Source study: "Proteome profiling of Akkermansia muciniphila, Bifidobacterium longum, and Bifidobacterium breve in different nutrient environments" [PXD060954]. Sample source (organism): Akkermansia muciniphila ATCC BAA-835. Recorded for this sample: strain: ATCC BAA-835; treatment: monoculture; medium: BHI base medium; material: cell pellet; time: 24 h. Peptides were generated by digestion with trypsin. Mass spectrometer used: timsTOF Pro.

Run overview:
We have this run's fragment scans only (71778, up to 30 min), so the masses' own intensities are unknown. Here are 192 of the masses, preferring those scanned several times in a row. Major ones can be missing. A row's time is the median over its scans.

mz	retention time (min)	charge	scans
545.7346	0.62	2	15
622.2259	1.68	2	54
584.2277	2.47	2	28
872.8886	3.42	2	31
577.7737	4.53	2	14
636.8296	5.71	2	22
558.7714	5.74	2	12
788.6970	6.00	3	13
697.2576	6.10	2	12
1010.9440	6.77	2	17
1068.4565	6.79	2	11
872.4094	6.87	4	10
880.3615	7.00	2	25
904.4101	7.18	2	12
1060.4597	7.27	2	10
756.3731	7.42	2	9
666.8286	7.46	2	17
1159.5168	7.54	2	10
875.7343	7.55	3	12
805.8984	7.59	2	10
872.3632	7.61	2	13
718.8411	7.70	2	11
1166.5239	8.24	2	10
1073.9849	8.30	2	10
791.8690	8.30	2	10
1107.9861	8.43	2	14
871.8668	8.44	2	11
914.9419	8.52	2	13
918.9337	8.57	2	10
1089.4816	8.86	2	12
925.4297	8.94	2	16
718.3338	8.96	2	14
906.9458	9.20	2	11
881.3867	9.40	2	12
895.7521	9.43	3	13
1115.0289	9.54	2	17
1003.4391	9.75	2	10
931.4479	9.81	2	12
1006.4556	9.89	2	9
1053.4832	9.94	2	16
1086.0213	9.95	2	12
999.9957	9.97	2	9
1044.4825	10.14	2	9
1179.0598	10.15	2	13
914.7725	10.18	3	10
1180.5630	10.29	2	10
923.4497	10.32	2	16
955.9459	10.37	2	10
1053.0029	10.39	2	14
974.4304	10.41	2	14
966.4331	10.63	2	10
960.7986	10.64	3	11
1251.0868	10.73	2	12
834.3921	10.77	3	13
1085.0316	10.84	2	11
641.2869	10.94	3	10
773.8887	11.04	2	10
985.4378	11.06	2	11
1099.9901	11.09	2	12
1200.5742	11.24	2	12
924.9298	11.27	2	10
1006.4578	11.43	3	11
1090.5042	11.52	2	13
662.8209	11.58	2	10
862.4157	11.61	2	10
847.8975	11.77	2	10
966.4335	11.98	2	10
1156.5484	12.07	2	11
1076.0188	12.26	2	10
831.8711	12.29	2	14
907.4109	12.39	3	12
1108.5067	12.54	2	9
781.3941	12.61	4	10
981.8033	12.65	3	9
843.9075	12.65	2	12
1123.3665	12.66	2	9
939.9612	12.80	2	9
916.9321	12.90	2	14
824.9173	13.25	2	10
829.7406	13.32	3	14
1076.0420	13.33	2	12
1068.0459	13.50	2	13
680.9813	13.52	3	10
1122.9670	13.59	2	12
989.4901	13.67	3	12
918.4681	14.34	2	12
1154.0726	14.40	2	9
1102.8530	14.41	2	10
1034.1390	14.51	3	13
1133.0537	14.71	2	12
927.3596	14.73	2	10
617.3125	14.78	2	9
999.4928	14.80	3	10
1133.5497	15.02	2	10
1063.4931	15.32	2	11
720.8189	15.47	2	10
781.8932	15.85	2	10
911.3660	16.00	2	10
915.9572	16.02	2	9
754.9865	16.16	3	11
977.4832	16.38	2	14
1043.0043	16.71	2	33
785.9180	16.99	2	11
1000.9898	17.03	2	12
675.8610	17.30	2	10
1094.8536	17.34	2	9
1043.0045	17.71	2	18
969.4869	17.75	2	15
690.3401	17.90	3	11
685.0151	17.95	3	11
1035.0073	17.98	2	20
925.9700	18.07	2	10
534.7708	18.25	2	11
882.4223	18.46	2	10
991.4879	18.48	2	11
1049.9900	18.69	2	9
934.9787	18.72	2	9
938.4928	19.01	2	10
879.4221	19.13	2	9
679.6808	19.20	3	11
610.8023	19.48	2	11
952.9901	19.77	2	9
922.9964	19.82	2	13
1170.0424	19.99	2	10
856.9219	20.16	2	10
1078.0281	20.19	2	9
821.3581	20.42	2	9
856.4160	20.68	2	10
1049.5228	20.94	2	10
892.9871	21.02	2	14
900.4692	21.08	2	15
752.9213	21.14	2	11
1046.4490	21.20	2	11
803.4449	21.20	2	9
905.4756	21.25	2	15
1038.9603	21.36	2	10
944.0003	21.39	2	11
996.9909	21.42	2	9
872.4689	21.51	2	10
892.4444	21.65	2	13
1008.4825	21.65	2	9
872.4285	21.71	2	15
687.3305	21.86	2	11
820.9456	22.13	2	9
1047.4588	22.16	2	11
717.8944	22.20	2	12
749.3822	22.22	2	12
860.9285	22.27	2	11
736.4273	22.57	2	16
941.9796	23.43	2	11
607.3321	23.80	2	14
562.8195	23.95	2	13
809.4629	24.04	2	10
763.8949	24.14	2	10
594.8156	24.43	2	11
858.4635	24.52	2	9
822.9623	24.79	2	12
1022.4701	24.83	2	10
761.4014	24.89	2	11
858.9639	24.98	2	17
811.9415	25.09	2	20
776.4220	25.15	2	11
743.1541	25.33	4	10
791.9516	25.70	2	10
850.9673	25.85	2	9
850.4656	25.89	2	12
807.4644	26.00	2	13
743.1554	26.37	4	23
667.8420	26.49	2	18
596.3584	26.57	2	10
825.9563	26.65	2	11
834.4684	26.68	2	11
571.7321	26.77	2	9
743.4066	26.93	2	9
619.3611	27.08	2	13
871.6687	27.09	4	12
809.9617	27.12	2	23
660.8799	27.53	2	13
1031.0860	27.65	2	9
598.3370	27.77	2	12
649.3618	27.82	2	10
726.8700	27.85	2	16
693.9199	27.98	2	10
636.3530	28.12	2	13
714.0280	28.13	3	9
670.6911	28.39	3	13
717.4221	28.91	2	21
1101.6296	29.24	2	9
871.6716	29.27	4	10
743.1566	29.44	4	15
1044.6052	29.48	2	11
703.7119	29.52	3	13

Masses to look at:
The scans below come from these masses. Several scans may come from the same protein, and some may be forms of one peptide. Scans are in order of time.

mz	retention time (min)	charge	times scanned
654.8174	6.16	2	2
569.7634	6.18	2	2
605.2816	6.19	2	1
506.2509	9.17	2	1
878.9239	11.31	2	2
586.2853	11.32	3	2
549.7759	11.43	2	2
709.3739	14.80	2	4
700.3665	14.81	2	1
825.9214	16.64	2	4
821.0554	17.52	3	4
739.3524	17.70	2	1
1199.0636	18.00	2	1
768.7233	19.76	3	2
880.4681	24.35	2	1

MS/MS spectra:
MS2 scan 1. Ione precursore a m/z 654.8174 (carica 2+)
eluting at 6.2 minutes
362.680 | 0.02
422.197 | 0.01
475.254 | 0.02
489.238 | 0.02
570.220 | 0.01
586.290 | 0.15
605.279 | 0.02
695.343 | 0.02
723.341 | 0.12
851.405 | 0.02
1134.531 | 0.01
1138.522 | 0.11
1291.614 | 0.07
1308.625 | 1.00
Candidate: VASAEQHPQADR
Match probability: 99%
Source protein: Phenylalanine--tRNA ligase beta subunit (pheT, B2UP38)
Peaks accounted for: [(489.238, "y4+"), (586.290, "b6+"), (605.279, "y11++"), (695.343, "a7+"), (723.341, "b7+"), (851.405, "y7+"), (1134.531, "b11+"), (1138.522, "y10+"), (1308.625, "prec+")]

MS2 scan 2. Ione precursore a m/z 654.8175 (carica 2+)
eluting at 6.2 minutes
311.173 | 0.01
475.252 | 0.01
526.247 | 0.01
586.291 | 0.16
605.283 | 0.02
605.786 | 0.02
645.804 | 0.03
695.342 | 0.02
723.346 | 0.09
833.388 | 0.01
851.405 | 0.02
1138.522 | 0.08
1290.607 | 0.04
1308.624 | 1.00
The same precursor as scan 1 and at about the same time. Shared peaks include scan 1's b6+, b7+, y7+, y10+ and y11++.
Candidate: VASAEQHPQADR
Match probability: 99%
Source protein: Phenylalanine--tRNA ligase beta subunit (pheT, B2UP38)
Peaks accounted for: [(311.173, "b4-H2O+"), (526.247, "y9++"), (586.291, "b6+"), (605.283, "y11++"), (605.786, "y11++ M+1"), (645.804, "prec-H2O++"), (695.342, "a7+"), (723.346, "b7+"), (833.388, "y7-H2O+"), (851.405, "y7+"), (1138.522, "y10+"), (1308.624, "prec+")]

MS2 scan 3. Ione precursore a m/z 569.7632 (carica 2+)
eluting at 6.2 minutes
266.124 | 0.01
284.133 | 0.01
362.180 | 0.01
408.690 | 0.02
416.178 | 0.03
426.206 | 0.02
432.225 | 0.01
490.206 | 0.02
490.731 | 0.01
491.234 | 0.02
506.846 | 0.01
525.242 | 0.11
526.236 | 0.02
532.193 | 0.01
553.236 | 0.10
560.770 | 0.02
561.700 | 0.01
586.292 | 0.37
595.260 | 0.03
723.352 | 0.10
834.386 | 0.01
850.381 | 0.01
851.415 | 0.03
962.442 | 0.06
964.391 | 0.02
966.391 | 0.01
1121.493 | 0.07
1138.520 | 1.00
Compared with scan 1, this peptide measures about 170.11 Da lighter. Recurring here: that scan's y7+. Moved by the same mass: that scan's b6+ to 416.178 (b4+ here), b7+ to 553.236 (b5+ here).
Candidate: SAEQHPQADR
Match probability: 90%
Source protein: Phenylalanine--tRNA ligase beta subunit (pheT, B2UP38)
Peaks accounted for: [(362.180, "y6++"), (416.178, "b4+"), (426.206, "y7++"), (490.731, "y8++"), (491.234, "int(QHPQ)"), (525.242, "a5+"), (553.236, "b5+"), (586.292, "y5+"), (723.352, "y6+"), (834.386, "y7-NH3+"), (851.415, "y7+"), (962.442, "y8-H2O+"), (1138.520, "prec+")]

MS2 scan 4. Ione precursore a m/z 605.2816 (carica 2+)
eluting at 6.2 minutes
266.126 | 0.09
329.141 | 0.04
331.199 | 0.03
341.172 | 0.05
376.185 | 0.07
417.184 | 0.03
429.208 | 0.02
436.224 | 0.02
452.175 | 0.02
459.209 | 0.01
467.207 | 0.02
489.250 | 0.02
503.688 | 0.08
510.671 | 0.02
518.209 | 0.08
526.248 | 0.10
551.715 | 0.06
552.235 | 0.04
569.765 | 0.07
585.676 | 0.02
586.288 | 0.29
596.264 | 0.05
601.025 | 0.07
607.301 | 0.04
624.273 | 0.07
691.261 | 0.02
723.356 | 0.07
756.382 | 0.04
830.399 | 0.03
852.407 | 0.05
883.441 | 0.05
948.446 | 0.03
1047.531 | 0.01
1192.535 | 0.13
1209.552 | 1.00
Compared with scan 3, the neutral mass is about 71.04 Da heavier. Recurring here: that scan's y5+ and y6+. Moved by the same mass, divided by the ion's charge: scan 3's b5+ to 624.273 (b6+ here), y8++ to 526.248 (y9++ here).
Candidate: ASAEQHPQADR
Match probability: 99%
Source protein: Phenylalanine--tRNA ligase beta subunit (pheT, B2UP38)
Peaks accounted for: [(489.250, "y4+"), (526.248, "y9++"), (569.765, "y10++"), (586.288, "y5+"), (624.273, "b6+"), (723.356, "y6+"), (1209.552, "prec+")]

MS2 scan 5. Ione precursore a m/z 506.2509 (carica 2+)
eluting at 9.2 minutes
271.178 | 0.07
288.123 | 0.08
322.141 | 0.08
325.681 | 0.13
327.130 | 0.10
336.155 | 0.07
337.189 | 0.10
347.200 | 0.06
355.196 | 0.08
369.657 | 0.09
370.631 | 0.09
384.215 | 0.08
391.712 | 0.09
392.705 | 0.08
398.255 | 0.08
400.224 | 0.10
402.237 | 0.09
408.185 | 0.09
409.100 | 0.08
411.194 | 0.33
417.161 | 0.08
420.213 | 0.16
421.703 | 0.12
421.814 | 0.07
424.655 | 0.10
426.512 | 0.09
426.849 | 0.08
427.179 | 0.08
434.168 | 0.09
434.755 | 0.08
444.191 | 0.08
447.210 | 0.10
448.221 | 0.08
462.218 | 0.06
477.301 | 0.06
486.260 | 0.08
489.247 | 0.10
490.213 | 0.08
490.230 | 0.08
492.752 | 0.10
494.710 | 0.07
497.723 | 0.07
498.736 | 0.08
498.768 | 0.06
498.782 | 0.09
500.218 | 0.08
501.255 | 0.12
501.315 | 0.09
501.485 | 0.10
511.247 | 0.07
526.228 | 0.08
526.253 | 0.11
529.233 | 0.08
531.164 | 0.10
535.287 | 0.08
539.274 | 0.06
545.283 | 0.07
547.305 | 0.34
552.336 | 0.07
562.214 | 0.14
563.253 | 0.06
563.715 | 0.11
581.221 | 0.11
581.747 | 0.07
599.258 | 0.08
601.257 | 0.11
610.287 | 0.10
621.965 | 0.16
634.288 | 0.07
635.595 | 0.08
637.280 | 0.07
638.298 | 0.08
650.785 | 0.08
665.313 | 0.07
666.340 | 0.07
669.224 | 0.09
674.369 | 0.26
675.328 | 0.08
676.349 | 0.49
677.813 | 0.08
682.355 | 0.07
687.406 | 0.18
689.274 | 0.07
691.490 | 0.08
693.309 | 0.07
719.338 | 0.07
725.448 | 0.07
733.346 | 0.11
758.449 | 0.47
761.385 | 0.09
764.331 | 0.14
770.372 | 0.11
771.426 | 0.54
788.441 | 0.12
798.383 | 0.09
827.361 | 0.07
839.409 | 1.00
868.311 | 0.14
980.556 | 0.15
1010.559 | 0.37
Candidate: TAYEGETIK
Match probability: 85%
Source protein: Phenylalanine--tRNA ligase beta subunit (pheT, B2UP38)
Peaks accounted for: [(336.155, "b3+"), (420.213, "y7++"), (447.210, "y8-NH3++"), (547.305, "y5+"), (676.349, "y6+"), (839.409, "y7+")]

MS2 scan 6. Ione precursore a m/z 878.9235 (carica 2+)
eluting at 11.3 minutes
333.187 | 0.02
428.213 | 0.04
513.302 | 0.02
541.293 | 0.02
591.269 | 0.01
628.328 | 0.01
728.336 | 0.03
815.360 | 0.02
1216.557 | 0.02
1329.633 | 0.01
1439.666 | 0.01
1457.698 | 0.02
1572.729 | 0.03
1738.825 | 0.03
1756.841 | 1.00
Candidate: ALDQISGGSISHEEGTR
Match probability: 99%
Source protein: Phenylalanine--tRNA ligase beta subunit (pheT, B2UP38)
Peaks accounted for: [(333.187, "y3+"), (428.213, "b4+"), (513.302, "a5+"), (541.293, "b5+"), (591.269, "y5+"), (628.328, "b6+"), (728.336, "y6+"), (815.360, "y7+"), (1216.557, "y12+"), (1329.633, "y13+"), (1439.666, "y14-H2O+"), (1457.698, "y14+"), (1572.729, "y15+"), (1756.841, "prec+")]

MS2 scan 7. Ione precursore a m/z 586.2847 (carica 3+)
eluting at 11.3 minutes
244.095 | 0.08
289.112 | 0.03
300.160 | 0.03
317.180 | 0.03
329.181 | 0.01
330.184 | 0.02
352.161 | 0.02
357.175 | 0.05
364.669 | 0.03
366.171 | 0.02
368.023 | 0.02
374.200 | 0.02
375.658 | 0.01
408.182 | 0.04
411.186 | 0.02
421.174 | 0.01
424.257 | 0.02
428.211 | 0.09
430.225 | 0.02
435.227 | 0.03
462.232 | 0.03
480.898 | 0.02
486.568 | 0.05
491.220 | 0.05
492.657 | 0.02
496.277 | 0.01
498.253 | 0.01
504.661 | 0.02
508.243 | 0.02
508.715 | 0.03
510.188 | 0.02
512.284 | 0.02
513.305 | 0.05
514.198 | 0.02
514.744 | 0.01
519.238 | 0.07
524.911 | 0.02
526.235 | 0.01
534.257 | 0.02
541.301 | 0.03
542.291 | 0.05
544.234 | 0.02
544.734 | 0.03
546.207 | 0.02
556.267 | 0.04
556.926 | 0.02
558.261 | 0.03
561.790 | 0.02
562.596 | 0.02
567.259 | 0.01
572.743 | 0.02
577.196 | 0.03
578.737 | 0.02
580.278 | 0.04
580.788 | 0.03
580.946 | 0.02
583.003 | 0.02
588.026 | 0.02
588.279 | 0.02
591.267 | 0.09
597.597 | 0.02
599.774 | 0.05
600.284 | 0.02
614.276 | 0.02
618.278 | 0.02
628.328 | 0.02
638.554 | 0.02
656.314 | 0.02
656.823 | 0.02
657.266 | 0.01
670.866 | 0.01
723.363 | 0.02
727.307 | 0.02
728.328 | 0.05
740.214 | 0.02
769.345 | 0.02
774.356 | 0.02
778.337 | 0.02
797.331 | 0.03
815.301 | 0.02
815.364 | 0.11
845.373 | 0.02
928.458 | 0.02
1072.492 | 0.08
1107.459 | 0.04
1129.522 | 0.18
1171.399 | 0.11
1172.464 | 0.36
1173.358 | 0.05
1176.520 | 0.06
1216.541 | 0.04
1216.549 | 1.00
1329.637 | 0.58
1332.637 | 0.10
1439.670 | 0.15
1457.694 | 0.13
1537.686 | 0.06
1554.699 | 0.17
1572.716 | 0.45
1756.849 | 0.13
Same neutral mass as scan 6, at another charge and at about the same time. The peaks in common include scan 6's b6+, y5+, y6+, y7+, y12+, y13+, y14+ and y15+.
Candidate: ALDQISGGSISHEEGTR
Match probability: 99%
Source protein: Phenylalanine--tRNA ligase beta subunit (pheT, B2UP38)
Peaks accounted for: [(289.112, "int(SGGS)"), (300.160, "b3+"), (329.181, "int(QIS)"), (357.175, "int(LDQ)"), (364.669, "y6++"), (408.182, "y7++"), (411.186, "b4-NH3+"), (428.211, "b4+"), (462.232, "y4+"), (486.568, "y14+++"), (508.243, "y9++"), (513.305, "a5+"), (524.911, "y15+++"), (541.301, "b5+"), (556.267, "y11-H2O++"), (580.278, "prec-H2O+++"), (591.267, "y5+"), (599.774, "y12-H2O++"), (628.328, "b6+"), (656.314, "y13-H2O++"), (656.823, "y13-NH3++"), (728.328, "y6+"), (815.364, "y7+"), (928.458, "y8+"), (1072.492, "y10+"), (1129.522, "y11+"), (1216.549, "y12+"), (1329.637, "y13+"), (1439.670, "y14-H2O+"), (1457.694, "y14+"), (1554.699, "y15-H2O+"), (1572.716, "y15+"), (1756.849, "prec+")]

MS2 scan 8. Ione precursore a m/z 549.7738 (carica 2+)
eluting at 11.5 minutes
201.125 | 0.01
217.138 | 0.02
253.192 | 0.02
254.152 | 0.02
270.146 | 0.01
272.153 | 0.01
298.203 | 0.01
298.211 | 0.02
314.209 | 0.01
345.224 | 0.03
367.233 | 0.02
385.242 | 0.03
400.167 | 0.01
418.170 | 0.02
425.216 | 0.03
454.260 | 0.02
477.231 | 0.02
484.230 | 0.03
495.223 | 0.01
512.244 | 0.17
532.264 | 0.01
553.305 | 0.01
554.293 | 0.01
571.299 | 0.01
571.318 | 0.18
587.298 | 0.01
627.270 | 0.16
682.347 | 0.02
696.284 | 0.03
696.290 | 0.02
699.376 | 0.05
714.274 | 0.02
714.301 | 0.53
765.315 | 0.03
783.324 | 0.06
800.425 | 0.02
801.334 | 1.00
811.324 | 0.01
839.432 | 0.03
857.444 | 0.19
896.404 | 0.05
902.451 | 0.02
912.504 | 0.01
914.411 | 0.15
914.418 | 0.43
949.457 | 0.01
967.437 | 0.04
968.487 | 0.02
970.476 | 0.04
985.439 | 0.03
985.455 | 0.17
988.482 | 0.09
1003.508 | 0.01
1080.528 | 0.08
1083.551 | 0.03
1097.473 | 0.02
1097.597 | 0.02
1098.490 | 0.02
Candidate: LALSSDSSYR
Match probability: 99%
Source protein: Phenylalanine--tRNA ligase beta subunit (pheT, B2UP38)
Peaks accounted for: [(298.211, "b3+"), (367.233, "b4-H2O+"), (385.242, "b4+"), (425.216, "y3+"), (454.260, "b5-H2O+"), (484.230, "y9-H2O++"), (495.223, "y4-NH3+"), (512.244, "y4+"), (587.298, "b6+"), (627.270, "y5+"), (696.290, "y6-H2O+"), (714.301, "y6+"), (783.324, "y7-H2O+"), (801.334, "y7+"), (896.404, "y8-H2O+"), (914.418, "y8+"), (967.437, "y9-H2O+"), (985.455, "y9+")]

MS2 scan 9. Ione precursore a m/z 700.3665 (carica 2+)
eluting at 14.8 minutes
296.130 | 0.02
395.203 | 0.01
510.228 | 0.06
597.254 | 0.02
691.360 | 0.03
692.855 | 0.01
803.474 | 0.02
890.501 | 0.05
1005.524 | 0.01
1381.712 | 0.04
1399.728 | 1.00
Candidate: no reliable match

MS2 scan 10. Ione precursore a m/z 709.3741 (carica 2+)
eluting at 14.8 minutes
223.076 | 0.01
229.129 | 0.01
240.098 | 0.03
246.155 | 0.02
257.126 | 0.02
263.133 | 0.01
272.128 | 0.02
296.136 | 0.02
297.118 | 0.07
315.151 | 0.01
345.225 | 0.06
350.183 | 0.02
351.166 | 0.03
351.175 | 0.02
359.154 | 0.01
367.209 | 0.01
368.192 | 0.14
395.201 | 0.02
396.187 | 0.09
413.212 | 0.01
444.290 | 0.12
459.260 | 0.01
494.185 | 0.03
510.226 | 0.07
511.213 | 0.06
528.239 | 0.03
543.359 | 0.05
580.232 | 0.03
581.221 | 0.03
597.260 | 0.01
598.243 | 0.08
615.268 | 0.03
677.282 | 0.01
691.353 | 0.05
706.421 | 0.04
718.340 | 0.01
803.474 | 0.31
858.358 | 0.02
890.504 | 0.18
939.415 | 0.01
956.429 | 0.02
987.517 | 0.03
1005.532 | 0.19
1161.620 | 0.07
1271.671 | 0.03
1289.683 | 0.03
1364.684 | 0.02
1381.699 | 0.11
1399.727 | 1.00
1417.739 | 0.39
Candidate: QQGVDSPYVVVAR
Match probability: 99%
Source protein: Phenylalanine--tRNA ligase beta subunit (pheT, B2UP38)
Peaks accounted for: [(229.129, "a2+"), (240.098, "b2-NH3+"), (246.155, "y2+"), (257.126, "b2+"), (296.136, "b3-H2O+"), (297.118, "b3-NH3+"), (345.225, "y3+"), (359.154, "int(GVDS)"), (395.201, "b4-H2O+"), (396.187, "b4-NH3+"), (413.212, "b4+"), (444.290, "y4+"), (459.260, "int(PYVV)"), (510.226, "b5-H2O+"), (511.213, "b5-NH3+"), (528.239, "b5+"), (543.359, "y5+"), (597.260, "b6-H2O+"), (598.243, "b6-NH3+"), (615.268, "b6+"), (706.421, "y6+"), (803.474, "y7+"), (858.358, "b8-NH3+"), (890.504, "y8+"), (987.517, "y9-H2O+"), (1005.532, "y9+"), (1161.620, "y11+"), (1271.671, "y12-H2O+"), (1289.683, "y12+"), (1417.739, "prec+")]

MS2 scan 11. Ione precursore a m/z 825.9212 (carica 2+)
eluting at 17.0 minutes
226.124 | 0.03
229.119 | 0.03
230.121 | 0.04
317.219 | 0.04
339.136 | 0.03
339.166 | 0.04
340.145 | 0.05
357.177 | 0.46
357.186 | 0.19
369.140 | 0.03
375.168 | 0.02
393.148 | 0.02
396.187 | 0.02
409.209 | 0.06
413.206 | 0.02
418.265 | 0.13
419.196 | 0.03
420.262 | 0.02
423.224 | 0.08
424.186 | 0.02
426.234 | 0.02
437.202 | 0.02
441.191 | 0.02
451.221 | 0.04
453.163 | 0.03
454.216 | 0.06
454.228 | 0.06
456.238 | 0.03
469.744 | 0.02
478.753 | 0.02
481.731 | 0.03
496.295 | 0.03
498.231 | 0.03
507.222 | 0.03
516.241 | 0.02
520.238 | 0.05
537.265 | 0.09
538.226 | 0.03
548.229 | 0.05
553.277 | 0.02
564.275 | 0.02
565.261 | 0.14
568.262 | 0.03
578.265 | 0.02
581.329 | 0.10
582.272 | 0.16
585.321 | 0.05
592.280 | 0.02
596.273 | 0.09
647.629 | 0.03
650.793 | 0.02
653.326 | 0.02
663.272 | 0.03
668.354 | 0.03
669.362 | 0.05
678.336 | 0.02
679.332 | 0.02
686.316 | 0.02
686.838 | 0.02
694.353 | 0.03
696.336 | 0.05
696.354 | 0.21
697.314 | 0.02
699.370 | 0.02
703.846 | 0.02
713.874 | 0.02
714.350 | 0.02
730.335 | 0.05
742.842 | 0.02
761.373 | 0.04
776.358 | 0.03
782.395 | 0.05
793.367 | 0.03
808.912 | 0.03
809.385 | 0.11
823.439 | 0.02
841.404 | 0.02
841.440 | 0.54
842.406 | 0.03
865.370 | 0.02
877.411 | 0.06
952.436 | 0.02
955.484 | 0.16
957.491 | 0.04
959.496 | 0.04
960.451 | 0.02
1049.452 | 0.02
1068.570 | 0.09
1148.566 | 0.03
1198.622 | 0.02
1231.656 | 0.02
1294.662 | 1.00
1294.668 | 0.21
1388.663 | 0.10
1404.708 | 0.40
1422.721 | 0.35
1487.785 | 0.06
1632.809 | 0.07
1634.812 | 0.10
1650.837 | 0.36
Candidate: LDQPELNPYYTAVK
Match probability: 99%
Source protein: Phenylalanine--tRNA ligase beta subunit (pheT, B2UP38)
Peaks accounted for: [(229.119, "b2+"), (317.219, "y3+"), (339.166, "b3-H2O+"), (340.145, "b3-NH3+"), (357.177, "b3+"), (375.168, "int(NPY)"), (418.265, "y4+"), (424.186, "int(PYY)"), (426.234, "a4+"), (437.202, "b4-NH3+"), (454.228, "b4+"), (538.226, "int(NPYY)"), (565.261, "b5-H2O+"), (581.329, "y5+"), (596.273, "int(PYYTA)"), (678.336, "b6-H2O+"), (679.332, "b6-NH3+"), (696.354, "b6+"), (793.367, "b7-NH3+"), (823.439, "y7-H2O+"), (841.440, "y7+"), (955.484, "y8+"), (1068.570, "y9+"), (1294.668, "y11+"), (1404.708, "y12-H2O+"), (1422.721, "y12+"), (1650.837, "prec+")]

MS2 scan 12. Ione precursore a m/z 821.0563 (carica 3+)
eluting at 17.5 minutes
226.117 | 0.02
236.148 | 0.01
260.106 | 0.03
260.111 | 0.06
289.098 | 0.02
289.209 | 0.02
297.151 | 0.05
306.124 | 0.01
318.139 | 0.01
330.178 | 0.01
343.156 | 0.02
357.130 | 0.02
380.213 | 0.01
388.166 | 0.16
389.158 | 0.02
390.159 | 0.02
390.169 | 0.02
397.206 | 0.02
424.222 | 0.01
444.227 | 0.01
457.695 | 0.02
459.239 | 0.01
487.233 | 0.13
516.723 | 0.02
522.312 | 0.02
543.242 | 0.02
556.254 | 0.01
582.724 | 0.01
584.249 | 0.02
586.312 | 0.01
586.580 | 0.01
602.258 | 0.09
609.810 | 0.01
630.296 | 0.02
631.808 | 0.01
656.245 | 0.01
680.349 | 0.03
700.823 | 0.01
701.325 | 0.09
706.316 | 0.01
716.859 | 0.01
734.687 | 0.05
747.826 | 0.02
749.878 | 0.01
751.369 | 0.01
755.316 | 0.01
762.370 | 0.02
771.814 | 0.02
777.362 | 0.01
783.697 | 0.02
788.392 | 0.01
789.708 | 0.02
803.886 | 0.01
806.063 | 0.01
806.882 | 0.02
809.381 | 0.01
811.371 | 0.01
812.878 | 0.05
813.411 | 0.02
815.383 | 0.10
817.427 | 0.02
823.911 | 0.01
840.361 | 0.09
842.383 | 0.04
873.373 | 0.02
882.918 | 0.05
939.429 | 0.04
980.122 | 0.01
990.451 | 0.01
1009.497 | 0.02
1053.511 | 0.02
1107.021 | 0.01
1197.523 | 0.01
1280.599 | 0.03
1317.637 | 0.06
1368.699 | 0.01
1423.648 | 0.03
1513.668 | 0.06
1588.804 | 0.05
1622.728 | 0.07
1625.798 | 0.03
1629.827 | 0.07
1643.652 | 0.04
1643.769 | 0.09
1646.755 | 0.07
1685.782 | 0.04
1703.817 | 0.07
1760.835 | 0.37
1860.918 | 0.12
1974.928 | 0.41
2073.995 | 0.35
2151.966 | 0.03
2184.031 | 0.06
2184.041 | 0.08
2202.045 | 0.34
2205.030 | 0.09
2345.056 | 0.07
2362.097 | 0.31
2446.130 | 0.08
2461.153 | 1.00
Candidate: VC(+57.02)QVDVGDGTLHQIVC(+57.02)GAQNYK
Match probability: 99%
Source protein: Phenylalanine--tRNA ligase beta subunit (pheT, B2UP38)
Peaks accounted for: [(260.106, "b2+"), (289.098, "int(C(+57.02)Q)"), (388.166, "b3+"), (424.222, "y3+"), (459.239, "a4+"), (487.233, "b4+"), (584.249, "b5-H2O+"), (602.258, "b5+"), (680.349, "y6+"), (701.325, "b6+"), (734.687, "y20+++"), (815.383, "prec-NH3+++"), (840.361, "y7+"), (873.373, "b8+"), (882.918, "b16-NH3++"), (939.429, "y8+"), (1317.637, "y11+"), (1588.804, "y14+"), (1685.782, "y15-H2O+"), (1703.817, "y15+"), (1760.835, "y16+"), (1974.928, "y18+"), (2073.995, "y19+"), (2151.966, "b20+"), (2184.041, "y20-H2O+"), (2202.045, "y20+"), (2345.056, "y21-NH3+"), (2362.097, "y21+"), (2461.153, "prec+")]

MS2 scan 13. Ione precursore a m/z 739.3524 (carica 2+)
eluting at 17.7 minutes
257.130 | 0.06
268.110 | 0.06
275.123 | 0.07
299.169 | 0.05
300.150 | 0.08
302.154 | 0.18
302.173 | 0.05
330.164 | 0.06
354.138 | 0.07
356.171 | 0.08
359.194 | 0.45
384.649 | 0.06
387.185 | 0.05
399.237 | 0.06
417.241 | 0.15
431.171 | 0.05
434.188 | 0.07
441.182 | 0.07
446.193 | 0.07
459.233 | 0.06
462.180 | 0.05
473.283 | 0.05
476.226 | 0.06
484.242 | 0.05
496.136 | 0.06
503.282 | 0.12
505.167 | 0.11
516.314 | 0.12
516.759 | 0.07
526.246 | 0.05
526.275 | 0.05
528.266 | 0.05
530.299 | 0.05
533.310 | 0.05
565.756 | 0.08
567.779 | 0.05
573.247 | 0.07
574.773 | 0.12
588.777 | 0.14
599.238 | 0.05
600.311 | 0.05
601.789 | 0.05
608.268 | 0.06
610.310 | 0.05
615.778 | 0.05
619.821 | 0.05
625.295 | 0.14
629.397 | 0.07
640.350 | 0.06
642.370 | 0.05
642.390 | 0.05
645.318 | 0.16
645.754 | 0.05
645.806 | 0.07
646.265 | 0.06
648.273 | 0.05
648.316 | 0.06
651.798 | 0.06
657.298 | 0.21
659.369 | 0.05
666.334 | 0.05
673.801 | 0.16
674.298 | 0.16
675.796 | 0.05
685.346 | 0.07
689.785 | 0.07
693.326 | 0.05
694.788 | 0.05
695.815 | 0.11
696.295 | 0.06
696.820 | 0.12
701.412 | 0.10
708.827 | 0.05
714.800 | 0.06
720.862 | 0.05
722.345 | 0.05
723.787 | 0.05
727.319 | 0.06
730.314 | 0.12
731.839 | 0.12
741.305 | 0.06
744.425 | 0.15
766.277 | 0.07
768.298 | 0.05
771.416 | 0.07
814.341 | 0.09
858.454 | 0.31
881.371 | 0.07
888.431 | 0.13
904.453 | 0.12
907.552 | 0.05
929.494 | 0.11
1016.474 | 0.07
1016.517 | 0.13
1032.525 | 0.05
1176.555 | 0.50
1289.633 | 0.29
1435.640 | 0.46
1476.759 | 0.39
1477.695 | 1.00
Candidate: GMLC(+57.02)SASELGLPDK
Match probability: 99%
Source protein: Phenylalanine--tRNA ligase beta subunit (pheT, B2UP38)
Peaks accounted for: [(302.154, "b3+"), (359.194, "y3+"), (387.185, "int(SELG)"), (434.188, "a4+"), (462.180, "b4+"), (588.777, "y11++"), (642.390, "y6+"), (645.318, "y12++"), (771.416, "y7+"), (858.454, "y8+"), (929.494, "y9+"), (1016.517, "y10+"), (1176.555, "y11+"), (1289.633, "y12+"), (1477.695, "prec+")]
Likely interfering peptide: DLTDQC(+57.02)DLVELR, charge 2, m/z 738.85; its peaks: b3+ 330.164, y3+ 417.241, y4+ 516.314, b5+ 573.247, y5+ 629.397, y6+ 744.425, y7+ 904.453

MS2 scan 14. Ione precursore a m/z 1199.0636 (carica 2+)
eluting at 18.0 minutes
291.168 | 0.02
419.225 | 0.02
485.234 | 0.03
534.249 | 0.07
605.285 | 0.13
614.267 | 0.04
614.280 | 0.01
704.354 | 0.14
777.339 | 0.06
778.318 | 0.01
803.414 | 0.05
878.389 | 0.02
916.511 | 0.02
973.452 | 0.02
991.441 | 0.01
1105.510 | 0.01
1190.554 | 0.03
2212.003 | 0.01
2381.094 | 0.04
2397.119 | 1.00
Candidate: ALDGQEYTLNC(+57.02)TDLVVADQSGK
Match probability: 99%
Source protein: Phenylalanine--tRNA ligase beta subunit (pheT, B2UP38)
Peaks accounted for: [(291.168, "y3+"), (419.225, "y4+"), (485.234, "b5+"), (534.249, "y5+"), (605.285, "y6+"), (614.280, "b6+"), (704.354, "y7+"), (777.339, "b7+"), (803.414, "y8+"), (878.389, "b8+"), (916.511, "y9+"), (973.452, "b9-H2O+"), (1105.510, "b10+"), (1190.554, "prec-NH3++"), (2397.119, "prec+")]

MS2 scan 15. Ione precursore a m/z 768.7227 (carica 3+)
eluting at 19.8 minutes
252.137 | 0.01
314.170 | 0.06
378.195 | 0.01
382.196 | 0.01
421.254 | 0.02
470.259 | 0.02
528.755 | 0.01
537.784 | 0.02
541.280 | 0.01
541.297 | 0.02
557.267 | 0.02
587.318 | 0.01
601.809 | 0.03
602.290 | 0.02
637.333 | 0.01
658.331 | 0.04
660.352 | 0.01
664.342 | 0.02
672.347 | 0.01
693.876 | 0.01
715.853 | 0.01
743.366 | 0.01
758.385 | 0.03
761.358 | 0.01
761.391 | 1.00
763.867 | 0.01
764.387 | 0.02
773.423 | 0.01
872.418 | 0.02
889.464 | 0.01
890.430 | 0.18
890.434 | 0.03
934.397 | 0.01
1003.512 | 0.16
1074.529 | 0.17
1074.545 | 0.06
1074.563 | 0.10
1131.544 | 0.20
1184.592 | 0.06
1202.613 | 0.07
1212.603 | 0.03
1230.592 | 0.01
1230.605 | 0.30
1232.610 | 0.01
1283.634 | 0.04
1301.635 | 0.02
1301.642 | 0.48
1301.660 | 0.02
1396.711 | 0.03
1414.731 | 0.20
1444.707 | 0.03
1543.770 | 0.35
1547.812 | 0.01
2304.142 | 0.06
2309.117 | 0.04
Candidate: GYRPVSIDDAGVALEPAGDFVR
Match probability: 99%
Source protein: Phenylalanine--tRNA ligase beta subunit (pheT, B2UP38)
Peaks accounted for: [(314.170, "int(ALE)"), (421.254, "y3+"), (528.755, "b10-H2O++"), (537.784, "y10++"), (557.267, "b11-H2O++"), (587.318, "y11++"), (660.352, "b6+"), (664.342, "y6+"), (761.391, "y7+"), (763.867, "b15-NH3++"), (773.423, "b7+"), (872.418, "y8-H2O+"), (890.434, "y8+"), (1003.512, "y9+"), (1074.529, "b10+"), (1074.563, "y10+"), (1131.544, "b11+"), (1202.613, "a12+"), (1212.603, "b12-H2O+"), (1230.605, "b12+"), (1283.634, "b13-H2O+"), (1301.642, "b13+"), (1301.660, "y13+"), (1396.711, "b14-H2O+"), (1414.731, "b14+"), (1543.770, "b15+"), (2304.142, "prec+")]

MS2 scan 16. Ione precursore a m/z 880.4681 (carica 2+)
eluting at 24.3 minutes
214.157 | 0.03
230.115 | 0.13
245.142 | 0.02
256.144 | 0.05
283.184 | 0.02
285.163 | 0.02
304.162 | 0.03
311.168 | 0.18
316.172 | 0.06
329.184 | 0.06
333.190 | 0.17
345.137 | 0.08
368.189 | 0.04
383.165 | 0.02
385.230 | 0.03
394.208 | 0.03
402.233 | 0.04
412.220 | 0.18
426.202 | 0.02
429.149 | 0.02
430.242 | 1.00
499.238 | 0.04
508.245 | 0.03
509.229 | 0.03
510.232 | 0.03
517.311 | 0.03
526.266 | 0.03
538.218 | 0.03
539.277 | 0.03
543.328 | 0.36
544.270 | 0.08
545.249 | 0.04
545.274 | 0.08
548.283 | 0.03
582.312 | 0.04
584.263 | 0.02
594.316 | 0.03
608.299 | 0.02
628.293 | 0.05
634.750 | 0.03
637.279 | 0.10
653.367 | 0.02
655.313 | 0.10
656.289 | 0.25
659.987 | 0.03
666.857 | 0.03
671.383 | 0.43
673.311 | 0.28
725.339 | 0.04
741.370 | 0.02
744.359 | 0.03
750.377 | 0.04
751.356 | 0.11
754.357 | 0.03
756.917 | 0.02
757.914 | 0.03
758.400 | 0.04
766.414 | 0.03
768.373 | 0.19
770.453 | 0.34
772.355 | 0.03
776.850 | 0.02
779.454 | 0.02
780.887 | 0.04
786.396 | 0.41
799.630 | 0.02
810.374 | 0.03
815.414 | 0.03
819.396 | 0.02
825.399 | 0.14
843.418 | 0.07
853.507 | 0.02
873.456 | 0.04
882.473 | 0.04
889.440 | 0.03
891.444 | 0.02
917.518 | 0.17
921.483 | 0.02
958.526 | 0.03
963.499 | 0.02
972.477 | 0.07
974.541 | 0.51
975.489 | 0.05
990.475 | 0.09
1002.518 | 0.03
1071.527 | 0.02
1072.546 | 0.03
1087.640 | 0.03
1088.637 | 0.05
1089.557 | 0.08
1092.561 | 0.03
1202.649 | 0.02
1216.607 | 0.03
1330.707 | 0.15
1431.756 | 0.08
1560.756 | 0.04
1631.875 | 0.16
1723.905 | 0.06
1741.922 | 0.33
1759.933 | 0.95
Candidate: GATVTNELGFVQLPWK
Match probability: 99%
Source protein: Phenylalanine--tRNA ligase beta subunit (pheT, B2UP38)
Peaks accounted for: [(230.115, "b3+"), (304.162, "int(GFV)"), (311.168, "b4-H2O+"), (329.184, "b4+"), (333.190, "y2+"), (345.137, "int(TNE)"), (412.220, "b5-H2O+"), (430.242, "y3+"), (526.266, "b6-H2O+"), (543.328, "y4+"), (544.270, "b6+"), (656.289, "b7-NH3+"), (671.383, "y5+"), (673.311, "b7+"), (756.917, "y13-H2O++"), (758.400, "a8+"), (770.453, "y6+"), (786.396, "b8+"), (825.399, "b9-H2O+"), (843.418, "b9+"), (917.518, "y7+"), (972.477, "b10-H2O+"), (974.541, "y8+"), (990.475, "b10+"), (1089.557, "b11+"), (1330.707, "b13+"), (1431.756, "y12+"), (1631.875, "y14+"), (1759.933, "prec+")]

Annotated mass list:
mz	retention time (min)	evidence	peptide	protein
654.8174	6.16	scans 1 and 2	VASAEQHPQADR	pheT
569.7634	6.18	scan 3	SAEQHPQADR	pheT
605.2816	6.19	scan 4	ASAEQHPQADR	pheT
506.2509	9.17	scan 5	TAYEGETIK	pheT
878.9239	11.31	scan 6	ALDQISGGSISHEEGTR	pheT
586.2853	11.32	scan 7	ALDQISGGSISHEEGTR	pheT
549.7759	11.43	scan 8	LALSSDSSYR	pheT
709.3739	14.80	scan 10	QQGVDSPYVVVAR	pheT
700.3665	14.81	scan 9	unassigned	-
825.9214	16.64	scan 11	LDQPELNPYYTAVK	pheT
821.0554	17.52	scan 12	VC(+57.02)QVDVGDGTLHQIVC(+57.02)GAQNYK	pheT
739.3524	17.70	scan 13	GMLC(+57.02)SASELGLPDK	pheT
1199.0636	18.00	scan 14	ALDGQEYTLNC(+57.02)TDLVVADQSGK	pheT
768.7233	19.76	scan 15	GYRPVSIDDAGVALEPAGDFVR	pheT
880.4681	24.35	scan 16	GATVTNELGFVQLPWK	pheT

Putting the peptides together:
- Scans 1, 2, 3, 4, 5, 6, 7, 8, 10, 11, 12, 13, 14, 15 and 16: 13 peptides of Phenylalanine--tRNA ligase beta subunit (pheT, B2UP38). These scans cover residues 38-62, 65-86, 118-131, 186-221, 280-310, 351-360 and 428-460 of its 839 residues.